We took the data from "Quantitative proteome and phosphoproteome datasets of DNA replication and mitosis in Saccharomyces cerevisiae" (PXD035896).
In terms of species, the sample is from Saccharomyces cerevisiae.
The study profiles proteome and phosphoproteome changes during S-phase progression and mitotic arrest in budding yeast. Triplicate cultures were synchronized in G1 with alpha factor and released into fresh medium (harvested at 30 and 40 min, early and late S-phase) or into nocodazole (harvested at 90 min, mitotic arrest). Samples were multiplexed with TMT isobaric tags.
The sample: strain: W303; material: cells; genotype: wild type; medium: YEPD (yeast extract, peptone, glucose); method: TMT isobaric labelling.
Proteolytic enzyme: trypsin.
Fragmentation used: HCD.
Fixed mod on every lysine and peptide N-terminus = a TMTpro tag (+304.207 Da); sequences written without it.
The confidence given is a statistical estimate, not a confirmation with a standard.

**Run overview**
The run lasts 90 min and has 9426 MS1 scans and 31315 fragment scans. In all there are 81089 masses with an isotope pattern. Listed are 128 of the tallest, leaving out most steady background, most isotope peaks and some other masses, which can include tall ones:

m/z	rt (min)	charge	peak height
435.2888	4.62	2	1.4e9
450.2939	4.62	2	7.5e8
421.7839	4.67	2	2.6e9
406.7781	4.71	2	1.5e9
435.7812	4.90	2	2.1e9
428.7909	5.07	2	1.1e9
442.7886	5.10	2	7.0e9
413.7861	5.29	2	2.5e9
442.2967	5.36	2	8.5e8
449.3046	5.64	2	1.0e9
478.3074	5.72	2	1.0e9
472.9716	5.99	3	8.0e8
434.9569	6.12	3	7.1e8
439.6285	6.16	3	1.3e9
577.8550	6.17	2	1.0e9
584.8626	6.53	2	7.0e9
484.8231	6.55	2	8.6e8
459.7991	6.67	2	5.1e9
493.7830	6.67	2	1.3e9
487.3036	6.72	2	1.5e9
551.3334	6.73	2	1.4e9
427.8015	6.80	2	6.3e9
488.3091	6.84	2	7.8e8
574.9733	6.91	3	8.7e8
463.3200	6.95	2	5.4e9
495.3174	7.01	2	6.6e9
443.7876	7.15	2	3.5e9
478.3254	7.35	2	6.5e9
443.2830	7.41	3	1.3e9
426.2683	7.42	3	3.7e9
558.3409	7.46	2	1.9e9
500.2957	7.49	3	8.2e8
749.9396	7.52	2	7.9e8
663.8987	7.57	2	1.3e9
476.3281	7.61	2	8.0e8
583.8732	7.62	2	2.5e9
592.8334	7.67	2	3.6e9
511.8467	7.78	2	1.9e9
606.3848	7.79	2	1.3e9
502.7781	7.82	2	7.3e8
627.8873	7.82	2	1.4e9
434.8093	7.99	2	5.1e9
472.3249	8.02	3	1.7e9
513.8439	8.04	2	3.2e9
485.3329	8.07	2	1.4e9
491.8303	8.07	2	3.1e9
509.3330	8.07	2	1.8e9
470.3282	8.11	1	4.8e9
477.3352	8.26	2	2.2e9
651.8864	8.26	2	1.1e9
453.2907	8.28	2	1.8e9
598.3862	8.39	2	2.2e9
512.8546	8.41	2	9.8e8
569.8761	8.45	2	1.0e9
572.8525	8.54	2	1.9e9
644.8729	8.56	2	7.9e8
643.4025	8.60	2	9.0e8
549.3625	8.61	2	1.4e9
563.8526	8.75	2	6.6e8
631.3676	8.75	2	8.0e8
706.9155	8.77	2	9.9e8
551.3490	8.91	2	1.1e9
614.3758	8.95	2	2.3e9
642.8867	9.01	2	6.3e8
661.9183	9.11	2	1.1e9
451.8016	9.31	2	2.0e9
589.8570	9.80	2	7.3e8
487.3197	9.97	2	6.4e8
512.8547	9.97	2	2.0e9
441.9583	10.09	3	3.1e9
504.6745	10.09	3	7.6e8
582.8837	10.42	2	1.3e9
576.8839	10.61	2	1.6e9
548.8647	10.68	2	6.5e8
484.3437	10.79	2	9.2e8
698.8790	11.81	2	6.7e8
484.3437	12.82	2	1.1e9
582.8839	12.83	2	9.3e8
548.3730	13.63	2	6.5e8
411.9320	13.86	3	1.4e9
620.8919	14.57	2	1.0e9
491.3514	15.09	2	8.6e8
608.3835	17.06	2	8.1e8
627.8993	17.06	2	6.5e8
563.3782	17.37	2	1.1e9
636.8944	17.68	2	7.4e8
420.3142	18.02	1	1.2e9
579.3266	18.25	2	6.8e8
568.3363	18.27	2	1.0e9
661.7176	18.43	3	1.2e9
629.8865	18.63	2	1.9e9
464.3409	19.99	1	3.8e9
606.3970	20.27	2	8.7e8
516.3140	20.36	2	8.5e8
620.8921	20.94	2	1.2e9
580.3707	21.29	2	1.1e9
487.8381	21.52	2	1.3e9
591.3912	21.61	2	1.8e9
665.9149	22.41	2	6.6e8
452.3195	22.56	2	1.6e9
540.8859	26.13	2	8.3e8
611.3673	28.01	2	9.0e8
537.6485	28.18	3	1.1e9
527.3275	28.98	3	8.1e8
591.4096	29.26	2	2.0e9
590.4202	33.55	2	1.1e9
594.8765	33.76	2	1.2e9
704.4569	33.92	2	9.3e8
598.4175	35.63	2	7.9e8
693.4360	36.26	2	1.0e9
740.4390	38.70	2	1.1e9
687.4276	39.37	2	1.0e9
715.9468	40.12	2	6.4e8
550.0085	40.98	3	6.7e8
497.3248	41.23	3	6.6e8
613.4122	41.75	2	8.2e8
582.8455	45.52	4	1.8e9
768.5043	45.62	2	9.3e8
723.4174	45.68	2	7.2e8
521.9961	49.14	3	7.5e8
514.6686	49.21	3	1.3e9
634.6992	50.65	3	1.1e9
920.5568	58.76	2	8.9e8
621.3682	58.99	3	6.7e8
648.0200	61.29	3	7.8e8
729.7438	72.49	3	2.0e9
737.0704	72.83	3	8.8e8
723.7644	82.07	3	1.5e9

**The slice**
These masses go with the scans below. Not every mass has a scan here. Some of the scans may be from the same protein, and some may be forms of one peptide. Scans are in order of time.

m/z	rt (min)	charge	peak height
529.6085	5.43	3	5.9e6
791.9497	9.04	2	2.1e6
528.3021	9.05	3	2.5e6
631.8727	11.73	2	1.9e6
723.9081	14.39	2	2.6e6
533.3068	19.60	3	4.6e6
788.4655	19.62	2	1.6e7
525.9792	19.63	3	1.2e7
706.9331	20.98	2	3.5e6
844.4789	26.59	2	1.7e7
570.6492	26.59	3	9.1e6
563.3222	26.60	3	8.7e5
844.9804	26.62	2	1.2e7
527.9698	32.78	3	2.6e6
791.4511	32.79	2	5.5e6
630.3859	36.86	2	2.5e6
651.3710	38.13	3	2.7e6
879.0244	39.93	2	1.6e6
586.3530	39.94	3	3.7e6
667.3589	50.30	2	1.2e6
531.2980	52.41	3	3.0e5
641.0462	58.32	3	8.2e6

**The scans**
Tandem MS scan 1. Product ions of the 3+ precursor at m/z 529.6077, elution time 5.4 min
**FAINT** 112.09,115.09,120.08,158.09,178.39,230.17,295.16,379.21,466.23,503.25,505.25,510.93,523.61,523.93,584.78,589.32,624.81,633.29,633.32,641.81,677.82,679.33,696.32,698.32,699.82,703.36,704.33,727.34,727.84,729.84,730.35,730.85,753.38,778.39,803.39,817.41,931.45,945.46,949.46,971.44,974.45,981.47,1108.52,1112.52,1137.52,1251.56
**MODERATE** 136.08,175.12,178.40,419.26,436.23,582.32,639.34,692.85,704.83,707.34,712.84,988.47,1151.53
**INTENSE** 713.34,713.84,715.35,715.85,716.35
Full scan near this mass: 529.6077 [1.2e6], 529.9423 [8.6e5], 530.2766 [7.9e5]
Ranked matches:
1. NYGNNNR[Methyl]GGFR | 0.90
Source protein: Nuclear and cytoplasmic polyadenylated RNA-binding protein PUB1 (PUB1, P32588)
Assigned peaks:
112.09 → immonium R-NH3
120.08 → immonium F
136.08 → immonium Y
158.09 → y1-NH3+
175.12 → y1+
295.16 → y5-NH3++
379.21 → y3+
419.26 → b1+
436.23 → y4+
466.23 → y8-NH3++
503.25 → y9++
523.61 → p-H2O+++
523.93 → p-NH3+++
582.32 → b2+
584.78 → y10++
589.32 → y5-NH3+
624.81 → b9-NH3++
633.32 → b9++
639.34 → b3+
703.36 → y6-NH3+
753.38 → b4+
817.41 → y7-NH3+
931.45 → y8-NH3+
981.47 → b6+
988.47 → y9-NH3+
1151.53 → y10-NH3+

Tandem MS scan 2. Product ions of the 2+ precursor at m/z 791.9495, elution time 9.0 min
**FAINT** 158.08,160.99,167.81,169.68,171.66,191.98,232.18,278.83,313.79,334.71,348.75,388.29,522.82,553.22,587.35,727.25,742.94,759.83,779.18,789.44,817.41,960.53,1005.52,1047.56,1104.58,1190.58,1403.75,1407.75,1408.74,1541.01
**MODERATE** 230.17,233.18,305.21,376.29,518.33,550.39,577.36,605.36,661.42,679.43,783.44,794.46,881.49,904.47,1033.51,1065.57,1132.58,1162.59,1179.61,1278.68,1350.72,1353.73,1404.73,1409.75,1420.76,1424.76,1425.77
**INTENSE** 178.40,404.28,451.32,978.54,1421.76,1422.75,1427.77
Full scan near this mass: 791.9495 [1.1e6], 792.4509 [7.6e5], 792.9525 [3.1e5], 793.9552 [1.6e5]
Ranked matches:
1. VNSPSDEVK | 0.99
Source protein: rRNA-processing protein UTP23 (UTP23, Q12339)
Assigned peaks:
305.21 → cleaved tag
376.29 → a1+
404.28 → b1+
451.32 → y1+
518.33 → b2+
550.39 → y2+
577.36 → a3+
587.35 → b3-H2O+
605.36 → b3+
661.42 → y3-H2O+
679.43 → y3+
783.44 → p-NH3++
789.44 → b5+
794.46 → y4+
881.49 → y5+
904.47 → b6+
960.53 → y6-H2O+
978.54 → y6+
1005.52 → a7+
1033.51 → b7+
1047.56 → y7-H2O+
1065.57 → y7+
1104.58 → a8+
1132.58 → b8+
1162.59 → y8-NH3+
1179.61 → y8+

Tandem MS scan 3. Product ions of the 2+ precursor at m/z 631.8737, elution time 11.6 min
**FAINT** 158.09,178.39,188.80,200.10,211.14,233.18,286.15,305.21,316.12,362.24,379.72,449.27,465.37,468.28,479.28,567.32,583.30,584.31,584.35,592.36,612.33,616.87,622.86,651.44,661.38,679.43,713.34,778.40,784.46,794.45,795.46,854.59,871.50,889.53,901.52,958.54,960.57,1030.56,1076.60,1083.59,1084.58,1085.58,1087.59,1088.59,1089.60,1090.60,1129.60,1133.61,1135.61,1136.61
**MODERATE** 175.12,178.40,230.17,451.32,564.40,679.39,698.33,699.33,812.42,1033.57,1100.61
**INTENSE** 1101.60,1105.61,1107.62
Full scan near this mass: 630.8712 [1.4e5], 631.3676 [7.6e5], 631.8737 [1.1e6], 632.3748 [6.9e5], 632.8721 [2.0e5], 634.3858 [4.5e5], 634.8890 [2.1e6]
Ranked matches:
1. SSLSPLAQR | 0.90
Source protein: Large ribosomal subunit protein mL40 (MRPL28, P36527)
Assigned peaks:
158.09 → y1-NH3+
175.12 → y1+
286.15 → y2-NH3+
305.21 → cleaved tag
479.28 → b2+
567.32 → y5-NH3+
584.35 → y5+
592.36 → b3+
622.86 → p-H2O++
661.38 → b4-H2O+
679.39 → b4+
784.46 → y7+
871.50 → y8+
889.53 → b6+
960.57 → b7+

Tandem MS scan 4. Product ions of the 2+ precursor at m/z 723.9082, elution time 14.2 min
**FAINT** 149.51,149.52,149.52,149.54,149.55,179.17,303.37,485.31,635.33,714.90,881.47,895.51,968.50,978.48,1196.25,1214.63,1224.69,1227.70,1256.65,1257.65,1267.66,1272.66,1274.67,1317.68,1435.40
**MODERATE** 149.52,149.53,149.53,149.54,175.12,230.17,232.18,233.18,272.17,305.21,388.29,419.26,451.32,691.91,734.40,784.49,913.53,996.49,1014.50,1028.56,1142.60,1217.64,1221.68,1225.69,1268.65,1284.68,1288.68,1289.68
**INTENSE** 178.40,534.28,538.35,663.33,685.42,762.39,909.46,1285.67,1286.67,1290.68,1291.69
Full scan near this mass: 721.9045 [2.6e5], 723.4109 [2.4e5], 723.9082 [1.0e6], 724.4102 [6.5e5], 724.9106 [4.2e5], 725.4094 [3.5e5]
Ranked matches:
1. NDEVFSK | 0.99
Source protein: Protein APA1 (APA1, P16550)
Assigned peaks:
305.21 → cleaved tag
419.26 → b1+
451.32 → y1+
534.28 → b2+
538.35 → y2+
635.33 → a3+
663.33 → b3+
685.42 → y3+
714.90 → p-H2O++
734.40 → a4+
762.39 → b4+
784.49 → y4+
881.47 → a5+
895.51 → y5-H2O+
909.46 → b5+
913.53 → y5+
968.50 → a6+
978.48 → b6-H2O+
996.49 → b6+
1028.56 → y6+

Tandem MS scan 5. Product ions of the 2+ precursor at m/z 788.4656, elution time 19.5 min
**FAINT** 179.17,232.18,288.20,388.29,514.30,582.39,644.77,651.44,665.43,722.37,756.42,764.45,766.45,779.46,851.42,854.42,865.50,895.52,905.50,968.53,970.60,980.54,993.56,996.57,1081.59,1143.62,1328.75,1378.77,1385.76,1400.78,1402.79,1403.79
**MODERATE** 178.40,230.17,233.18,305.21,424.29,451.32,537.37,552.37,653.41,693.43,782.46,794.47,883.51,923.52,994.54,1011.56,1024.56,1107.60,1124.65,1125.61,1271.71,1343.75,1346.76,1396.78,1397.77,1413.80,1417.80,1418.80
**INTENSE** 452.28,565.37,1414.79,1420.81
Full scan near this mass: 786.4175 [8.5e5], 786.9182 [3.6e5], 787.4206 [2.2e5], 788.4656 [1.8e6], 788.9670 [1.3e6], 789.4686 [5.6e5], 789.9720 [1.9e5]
Ranked matches:
1. FIQTETTK | 0.99
Source protein: Protein APA1 (APA1, P16550)
Assigned peaks:
305.21 → cleaved tag
424.29 → a1+
451.32 → y1+
452.28 → b1+
537.37 → a2+
552.37 → y2+
565.37 → b2+
653.41 → y3+
665.43 → a3+
693.43 → b3+
764.45 → y4-H2O+
779.46 → p-H2O++
782.46 → y4+
794.47 → b4+
865.50 → y5-H2O+
883.51 → y5+
895.52 → a5+
905.50 → b5-H2O+
923.52 → b5+
993.56 → y6-H2O+
994.54 → y6-NH3+
996.57 → a6+
1011.56 → y6+
1024.56 → b6+
1107.60 → b7-H2O+
1124.65 → y7+
1125.61 → b7+

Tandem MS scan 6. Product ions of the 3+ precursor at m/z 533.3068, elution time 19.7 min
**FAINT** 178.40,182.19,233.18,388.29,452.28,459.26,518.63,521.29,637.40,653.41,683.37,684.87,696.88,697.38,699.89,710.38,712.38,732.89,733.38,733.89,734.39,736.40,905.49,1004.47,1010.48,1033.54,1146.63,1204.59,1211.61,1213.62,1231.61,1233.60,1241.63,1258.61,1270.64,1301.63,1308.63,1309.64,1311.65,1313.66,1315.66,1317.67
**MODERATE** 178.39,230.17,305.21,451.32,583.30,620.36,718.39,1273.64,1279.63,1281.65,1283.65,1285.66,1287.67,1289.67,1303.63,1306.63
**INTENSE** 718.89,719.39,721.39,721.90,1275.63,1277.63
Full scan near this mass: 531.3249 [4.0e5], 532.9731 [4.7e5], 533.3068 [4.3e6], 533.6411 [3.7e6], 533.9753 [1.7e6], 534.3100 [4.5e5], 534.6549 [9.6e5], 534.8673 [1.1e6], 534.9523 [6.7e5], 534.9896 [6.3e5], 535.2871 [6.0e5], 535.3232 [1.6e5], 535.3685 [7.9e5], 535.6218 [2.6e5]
Ranked matches:
1. FIQTETTK plus a sodium ion in place of a proton (+21.982 Da), site not determined | 0.40
Source protein: Protein APA1 (APA1, P16550), if the peptide is right
Assigned peaks:
305.21 → cleaved tag
451.32 → y1+
452.28 → b1+
653.41 → y3+
905.49 → y5+
1033.54 → y6+
1146.63 → y7+

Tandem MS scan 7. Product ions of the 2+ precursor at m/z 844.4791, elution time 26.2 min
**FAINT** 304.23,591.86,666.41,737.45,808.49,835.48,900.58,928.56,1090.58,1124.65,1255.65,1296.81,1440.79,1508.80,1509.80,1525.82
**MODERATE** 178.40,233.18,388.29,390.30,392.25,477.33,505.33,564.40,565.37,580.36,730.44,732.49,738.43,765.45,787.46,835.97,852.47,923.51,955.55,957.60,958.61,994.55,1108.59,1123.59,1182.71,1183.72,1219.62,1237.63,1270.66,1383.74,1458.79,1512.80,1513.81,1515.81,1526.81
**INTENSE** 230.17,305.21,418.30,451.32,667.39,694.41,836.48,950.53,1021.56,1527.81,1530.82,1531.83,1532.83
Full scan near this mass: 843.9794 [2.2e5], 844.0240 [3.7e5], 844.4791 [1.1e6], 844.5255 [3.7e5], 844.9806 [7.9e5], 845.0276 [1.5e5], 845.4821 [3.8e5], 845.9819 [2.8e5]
Ranked matches:
1. LFEAANASEK | 0.99
Source protein: Large ribosomal subunit protein mL40 (MRPL28, P36527)
Assigned peaks:
305.21 → cleaved tag
390.30 → a1+
418.30 → b1+
451.32 → y1+
565.37 → b2+
580.36 → y2+
666.41 → a3+
667.39 → y3+
694.41 → b3+
737.45 → a4+
738.43 → y4+
765.45 → b4+
808.49 → a5+
835.48 → p-H2O++
835.97 → p-NH3++
836.48 → b5+
852.47 → y5+
923.51 → y6+
950.53 → b6+
994.55 → y7+
1021.56 → b7+
1090.58 → b8-H2O+
1108.59 → b8+
1123.59 → y8+
1219.62 → b9-H2O+
1237.63 → b9+
1270.66 → y9+

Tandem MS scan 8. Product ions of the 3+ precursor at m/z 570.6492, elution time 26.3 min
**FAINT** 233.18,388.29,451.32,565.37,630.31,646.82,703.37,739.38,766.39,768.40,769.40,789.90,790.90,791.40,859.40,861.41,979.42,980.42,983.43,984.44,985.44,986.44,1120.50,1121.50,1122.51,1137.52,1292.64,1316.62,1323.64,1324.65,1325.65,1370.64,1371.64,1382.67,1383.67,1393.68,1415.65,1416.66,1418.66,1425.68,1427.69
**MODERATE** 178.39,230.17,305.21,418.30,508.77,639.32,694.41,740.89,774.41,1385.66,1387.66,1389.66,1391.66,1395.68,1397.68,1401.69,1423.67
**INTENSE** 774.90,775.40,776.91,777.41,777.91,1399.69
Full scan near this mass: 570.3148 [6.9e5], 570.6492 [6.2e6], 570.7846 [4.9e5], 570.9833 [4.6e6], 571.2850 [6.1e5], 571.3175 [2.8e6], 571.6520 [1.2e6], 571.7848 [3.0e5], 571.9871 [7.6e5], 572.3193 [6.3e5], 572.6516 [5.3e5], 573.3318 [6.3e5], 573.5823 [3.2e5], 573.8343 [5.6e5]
Ranked matches: no reliable match

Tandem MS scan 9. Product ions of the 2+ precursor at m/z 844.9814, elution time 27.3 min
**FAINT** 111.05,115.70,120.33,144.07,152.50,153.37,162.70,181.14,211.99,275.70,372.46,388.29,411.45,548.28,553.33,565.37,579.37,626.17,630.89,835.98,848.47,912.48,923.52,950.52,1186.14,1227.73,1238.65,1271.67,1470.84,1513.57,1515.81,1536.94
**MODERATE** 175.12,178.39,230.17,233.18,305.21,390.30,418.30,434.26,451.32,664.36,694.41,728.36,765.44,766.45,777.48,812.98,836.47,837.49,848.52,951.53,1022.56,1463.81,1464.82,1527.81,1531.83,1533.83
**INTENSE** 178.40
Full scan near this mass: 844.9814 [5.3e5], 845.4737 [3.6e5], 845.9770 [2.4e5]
Ranked matches:
1. LFEAANASEK with an M+1 precursor | 0.99
Source protein: Large ribosomal subunit protein mL40 (MRPL28, P36527)
Assigned peaks:
305.21 → cleaved tag
390.30 → a1+
418.30 → b1+
451.32 → y1+
565.37 → b2+
694.41 → b3+
765.44 → b4+
766.45 → b4+ iso1
835.98 → p-NH3++
836.47 → b5+
923.52 → y6+
950.52 → b6+
951.53 → b6+ iso1

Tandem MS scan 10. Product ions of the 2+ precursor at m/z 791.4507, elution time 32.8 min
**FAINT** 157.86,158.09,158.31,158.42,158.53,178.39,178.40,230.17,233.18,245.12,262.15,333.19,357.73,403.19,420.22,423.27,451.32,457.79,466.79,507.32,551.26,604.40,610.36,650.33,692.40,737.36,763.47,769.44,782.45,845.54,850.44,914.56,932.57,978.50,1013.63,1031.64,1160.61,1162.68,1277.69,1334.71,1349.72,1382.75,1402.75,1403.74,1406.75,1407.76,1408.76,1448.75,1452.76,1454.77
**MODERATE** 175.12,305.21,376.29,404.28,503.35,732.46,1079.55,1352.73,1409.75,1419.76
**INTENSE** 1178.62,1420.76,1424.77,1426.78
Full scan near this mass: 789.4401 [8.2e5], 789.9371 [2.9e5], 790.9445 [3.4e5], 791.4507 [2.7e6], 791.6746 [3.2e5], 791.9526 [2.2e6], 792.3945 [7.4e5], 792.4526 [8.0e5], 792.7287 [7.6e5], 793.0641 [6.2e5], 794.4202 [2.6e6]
Ranked matches:
1. VVTQLSVMSASR | 0.99
Source protein: Large ribosomal subunit protein mL40 (MRPL28, P36527)
Assigned peaks:
158.09 → y1-NH3+
175.12 → y1+
245.12 → y2-NH3+
262.15 → y2+
305.21 → cleaved tag
333.19 → y3+
376.29 → a1+
403.19 → y4-NH3+
404.28 → b1+
420.22 → y4+
503.35 → b2+
551.26 → y5+
604.40 → b3+
650.33 → y6+
732.46 → b4+
737.36 → y7+
782.45 → p-H2O++
845.54 → b5+
850.44 → y8+
914.56 → b6-H2O+
932.57 → b6+
978.50 → y9+
1013.63 → b7-H2O+
1031.64 → b7+
1079.55 → y10+
1160.61 → y11-H2O+
1162.68 → b8+
1178.62 → y11+

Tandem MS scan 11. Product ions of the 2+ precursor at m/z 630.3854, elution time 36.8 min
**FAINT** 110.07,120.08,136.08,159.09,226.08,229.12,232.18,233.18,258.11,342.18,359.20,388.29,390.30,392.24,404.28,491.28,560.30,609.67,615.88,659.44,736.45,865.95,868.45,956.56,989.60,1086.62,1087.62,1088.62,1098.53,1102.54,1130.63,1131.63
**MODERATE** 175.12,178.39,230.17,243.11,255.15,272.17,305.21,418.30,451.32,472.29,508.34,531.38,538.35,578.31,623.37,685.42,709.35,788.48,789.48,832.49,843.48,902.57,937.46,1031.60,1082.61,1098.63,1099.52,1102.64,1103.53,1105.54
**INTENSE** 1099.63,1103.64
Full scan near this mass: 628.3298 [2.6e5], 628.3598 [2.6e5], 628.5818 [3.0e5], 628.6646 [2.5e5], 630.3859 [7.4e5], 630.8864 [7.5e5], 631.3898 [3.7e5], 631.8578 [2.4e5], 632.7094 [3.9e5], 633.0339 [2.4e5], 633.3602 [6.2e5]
Ranked matches:
1. LLQELSPR | 0.90
Source protein: Large ribosomal subunit protein mL40 (MRPL28, P36527)
Assigned peaks:
175.12 → y1+
255.15 → y2-NH3+
272.17 → y2+
305.21 → cleaved tag
342.18 → y3-NH3+
359.20 → y3+
390.30 → a1+
418.30 → b1+
472.29 → y4+
531.38 → b2+
659.44 → b3+
788.48 → b4+

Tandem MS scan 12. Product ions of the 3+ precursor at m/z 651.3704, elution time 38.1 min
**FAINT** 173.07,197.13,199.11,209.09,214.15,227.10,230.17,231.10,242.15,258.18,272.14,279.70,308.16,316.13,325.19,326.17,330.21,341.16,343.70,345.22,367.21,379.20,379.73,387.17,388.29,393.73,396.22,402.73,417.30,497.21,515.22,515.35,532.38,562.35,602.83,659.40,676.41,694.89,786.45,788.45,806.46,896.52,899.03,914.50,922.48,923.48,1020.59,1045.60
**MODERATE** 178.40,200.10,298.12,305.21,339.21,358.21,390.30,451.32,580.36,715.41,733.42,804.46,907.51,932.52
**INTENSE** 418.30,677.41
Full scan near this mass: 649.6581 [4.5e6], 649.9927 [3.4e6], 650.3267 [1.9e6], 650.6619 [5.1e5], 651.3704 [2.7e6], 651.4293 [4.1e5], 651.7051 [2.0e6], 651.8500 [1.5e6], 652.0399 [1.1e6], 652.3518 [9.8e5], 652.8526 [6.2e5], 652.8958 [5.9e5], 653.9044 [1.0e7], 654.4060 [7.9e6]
Ranked matches:
1. LPW[Dioxidation]AQLTEPEK | 0.90
Source protein: Cytochrome c oxidase subunit 5A, mitochondrial (COX5A, P00424)
Assigned peaks:
199.11 → internal EP-CO
200.10 → internal AQ
209.09 → internal EP-H2O
214.15 → internal QL-CO
227.10 → internal EP
231.10 → internal TE
242.15 → internal QL
305.21 → cleaved tag
316.13 → internal PW[Dioxidation]
330.21 → y3-H2O++
339.21 → y3++
387.17 → internal PW[Dioxidation]A
390.30 → a1+
418.30 → b1+
451.32 → y1+
515.22 → internal PW[Dioxidation]AQ
515.35 → b2+
562.35 → y2-H2O+
580.36 → y2+
659.40 → y3-H2O+
677.41 → y3+
715.41 → b3-H2O+
733.42 → b3+
786.45 → b4-H2O+
788.45 → y4-H2O+
804.46 → b4+
806.46 → y4+
907.51 → y5+
914.50 → b5-H2O+
932.52 → b5+
1020.59 → y6+
1045.60 → b6+

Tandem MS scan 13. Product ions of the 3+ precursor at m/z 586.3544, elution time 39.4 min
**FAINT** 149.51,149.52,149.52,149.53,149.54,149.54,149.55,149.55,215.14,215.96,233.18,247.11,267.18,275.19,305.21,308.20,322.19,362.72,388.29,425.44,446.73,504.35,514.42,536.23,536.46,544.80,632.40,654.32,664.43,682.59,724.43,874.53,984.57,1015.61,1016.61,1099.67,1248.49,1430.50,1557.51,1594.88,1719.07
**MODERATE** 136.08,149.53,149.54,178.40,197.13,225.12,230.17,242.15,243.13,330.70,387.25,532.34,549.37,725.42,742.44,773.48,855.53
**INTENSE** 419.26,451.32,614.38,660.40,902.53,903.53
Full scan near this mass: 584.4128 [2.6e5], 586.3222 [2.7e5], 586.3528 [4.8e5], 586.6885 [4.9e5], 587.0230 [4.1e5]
Ranked matches:
1. NLQLELQYK | 0.99
Source protein: Large ribosomal subunit protein mL40 (MRPL28, P36527)
Assigned peaks:
136.08 → immonium Y
215.14 → internal LE-CO
225.12 → internal LE-H2O
242.15 → internal LQ
243.13 → internal LE
305.21 → cleaved tag
419.26 → b1+
451.32 → y1+
504.35 → a2+
532.34 → b2+
614.38 → y2+
632.40 → a3+
660.40 → b3+
724.43 → y3-H2O+
725.42 → y3-NH3+
742.44 → y3+
773.48 → b4+
855.53 → y4+
874.53 → a5+
902.53 → b5+
903.53 → b5+ iso1
984.57 → y5+
1015.61 → b6+
1016.61 → b6+ iso1

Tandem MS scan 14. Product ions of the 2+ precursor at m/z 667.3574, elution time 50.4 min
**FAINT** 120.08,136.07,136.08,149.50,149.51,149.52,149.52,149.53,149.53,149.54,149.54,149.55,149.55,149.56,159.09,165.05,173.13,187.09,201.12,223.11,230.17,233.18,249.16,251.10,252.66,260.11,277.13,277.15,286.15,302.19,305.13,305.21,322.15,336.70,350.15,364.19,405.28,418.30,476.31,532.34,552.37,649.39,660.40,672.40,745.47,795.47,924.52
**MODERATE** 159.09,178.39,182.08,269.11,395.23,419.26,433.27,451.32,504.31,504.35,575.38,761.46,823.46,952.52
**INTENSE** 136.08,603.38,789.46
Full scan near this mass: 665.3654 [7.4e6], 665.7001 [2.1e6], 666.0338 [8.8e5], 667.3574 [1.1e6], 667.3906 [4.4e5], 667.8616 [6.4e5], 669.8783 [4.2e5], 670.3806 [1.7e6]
Ranked matches:
1. QAVWYISY | 0.99
Source protein: Cytochrome c oxidase subunit 5A, mitochondrial (COX5A, P00424)
Assigned peaks:
136.08 → immonium Y
159.09 → immonium W
173.13 → internal IS-CO
182.08 → y1+
201.12 → internal IS
249.16 → internal YI-CO
251.10 → y2-H2O+
269.11 → y2+
277.15 → internal YI
286.15 → internal VW
305.21 → cleaved tag
322.15 → internal WY-CO
350.15 → internal WY
364.19 → y3-H2O+
405.28 → a1+
433.27 → b1+
476.31 → a2+
504.31 → b2+
575.38 → a3+
603.38 → b3+
761.46 → a4+
789.46 → b4+
924.52 → a5+
952.52 → b5+

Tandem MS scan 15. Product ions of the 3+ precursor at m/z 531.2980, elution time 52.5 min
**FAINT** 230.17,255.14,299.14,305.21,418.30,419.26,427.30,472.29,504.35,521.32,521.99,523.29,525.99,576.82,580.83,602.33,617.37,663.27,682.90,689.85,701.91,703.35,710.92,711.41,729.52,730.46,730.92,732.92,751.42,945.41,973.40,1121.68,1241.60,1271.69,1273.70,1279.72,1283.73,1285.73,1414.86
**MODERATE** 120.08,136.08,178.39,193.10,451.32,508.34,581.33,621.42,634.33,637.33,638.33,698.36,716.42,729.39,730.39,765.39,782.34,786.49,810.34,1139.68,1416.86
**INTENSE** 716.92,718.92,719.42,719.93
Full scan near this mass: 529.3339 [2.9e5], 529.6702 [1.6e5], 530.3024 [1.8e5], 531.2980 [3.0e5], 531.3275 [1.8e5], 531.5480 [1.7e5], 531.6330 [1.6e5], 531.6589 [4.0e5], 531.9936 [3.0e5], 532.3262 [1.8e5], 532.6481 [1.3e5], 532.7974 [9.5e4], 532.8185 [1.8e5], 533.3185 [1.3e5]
Ranked matches:
1. SMNLLQELSPR | 0.90
Source protein: Large ribosomal subunit protein mL40 (MRPL28, P36527)
Assigned peaks:
255.14 → y2-NH3+
305.21 → cleaved tag
472.29 → y4+
523.29 → b2+
637.33 → b3+
729.39 → y6+

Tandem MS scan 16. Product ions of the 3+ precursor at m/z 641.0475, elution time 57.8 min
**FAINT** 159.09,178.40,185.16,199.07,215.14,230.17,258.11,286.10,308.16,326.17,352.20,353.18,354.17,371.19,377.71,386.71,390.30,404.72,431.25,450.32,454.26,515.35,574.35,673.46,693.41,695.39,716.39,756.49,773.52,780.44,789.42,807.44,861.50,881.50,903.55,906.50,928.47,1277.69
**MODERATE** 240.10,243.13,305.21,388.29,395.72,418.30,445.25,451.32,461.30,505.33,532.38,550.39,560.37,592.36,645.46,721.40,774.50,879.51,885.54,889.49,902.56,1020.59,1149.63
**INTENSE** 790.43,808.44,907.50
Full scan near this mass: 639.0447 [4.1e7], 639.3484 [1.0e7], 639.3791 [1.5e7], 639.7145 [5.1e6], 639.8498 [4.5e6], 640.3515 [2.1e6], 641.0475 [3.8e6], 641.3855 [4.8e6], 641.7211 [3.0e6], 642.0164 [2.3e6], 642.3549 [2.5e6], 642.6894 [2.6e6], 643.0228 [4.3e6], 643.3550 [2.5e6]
Ranked matches:
1. LPWAQLTEPEK with an M+1 precursor | 0.40
Source protein: Cytochrome c oxidase subunit 5A, mitochondrial (COX5A, P00424), if the peptide is right
Assigned peaks:
159.09 → immonium W
305.21 → cleaved tag
390.30 → a1+
418.30 → b1+
445.25 → y5-H2O++
451.32 → y1+
454.26 → y5++
515.35 → b2+
789.42 → y4-NH3+
790.43 → y4-NH3+ iso1
889.49 → y5-H2O+
907.50 → y5+
1020.59 → y6+

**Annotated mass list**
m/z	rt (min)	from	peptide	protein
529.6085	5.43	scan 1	NYGNNNR[Methyl]GGFR	PUB1
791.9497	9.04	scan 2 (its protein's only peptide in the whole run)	VNSPSDEVK	UTP23 (rests on one peptide)
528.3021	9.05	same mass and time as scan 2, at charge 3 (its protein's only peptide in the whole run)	VNSPSDEVK	UTP23 (rests on one peptide)
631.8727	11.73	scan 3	SSLSPLAQR	MRPL28
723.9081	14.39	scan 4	NDEVFSK	APA1
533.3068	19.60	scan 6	FIQTETTK with a sodium ion in place of a proton (+21.982 Da); the site is not settled (only a guess)	APA1, if the peptide is right
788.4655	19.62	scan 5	FIQTETTK	APA1
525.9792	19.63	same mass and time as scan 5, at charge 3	FIQTETTK	APA1
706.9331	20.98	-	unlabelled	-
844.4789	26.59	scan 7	LFEAANASEK	MRPL28
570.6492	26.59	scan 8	unlabelled	-
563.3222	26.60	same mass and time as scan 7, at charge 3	LFEAANASEK	MRPL28
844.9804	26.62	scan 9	LFEAANASEK with an M+1 precursor	MRPL28
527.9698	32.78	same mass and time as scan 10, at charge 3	VVTQLSVMSASR	MRPL28
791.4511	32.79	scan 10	VVTQLSVMSASR	MRPL28
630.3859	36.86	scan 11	LLQELSPR	MRPL28
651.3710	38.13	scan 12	LPW[Dioxidation]AQLTEPEK	COX5A
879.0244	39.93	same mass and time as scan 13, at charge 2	NLQLELQYK	MRPL28
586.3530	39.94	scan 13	NLQLELQYK	MRPL28
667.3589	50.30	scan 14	QAVWYISY	COX5A
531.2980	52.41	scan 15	SMNLLQELSPR	MRPL28
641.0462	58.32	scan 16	LPWAQLTEPEK with an M+1 precursor (only a guess)	COX5A, if the peptide is right

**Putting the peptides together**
- Scans 3, 7, 9, 10, 11, 13 and 15: 6 peptides of Large ribosomal subunit protein mL40 (MRPL28, P36527). These scans cover residues 33-53, 88-96 and 101-121 of its 147 residues.
- Scans 4 and 5: 2 peptides of Protein APA1 (APA1, P16550). These scans cover residues 26-33 and 285-291 of its 321 residues. Scan 6 may belong here too.
- Scans 12 and 14: 2 peptides of Cytochrome c oxidase subunit 5A, mitochondrial (COX5A, P00424). These scans cover residues 59-77 of its 153 residues. Scan 16 may belong here too.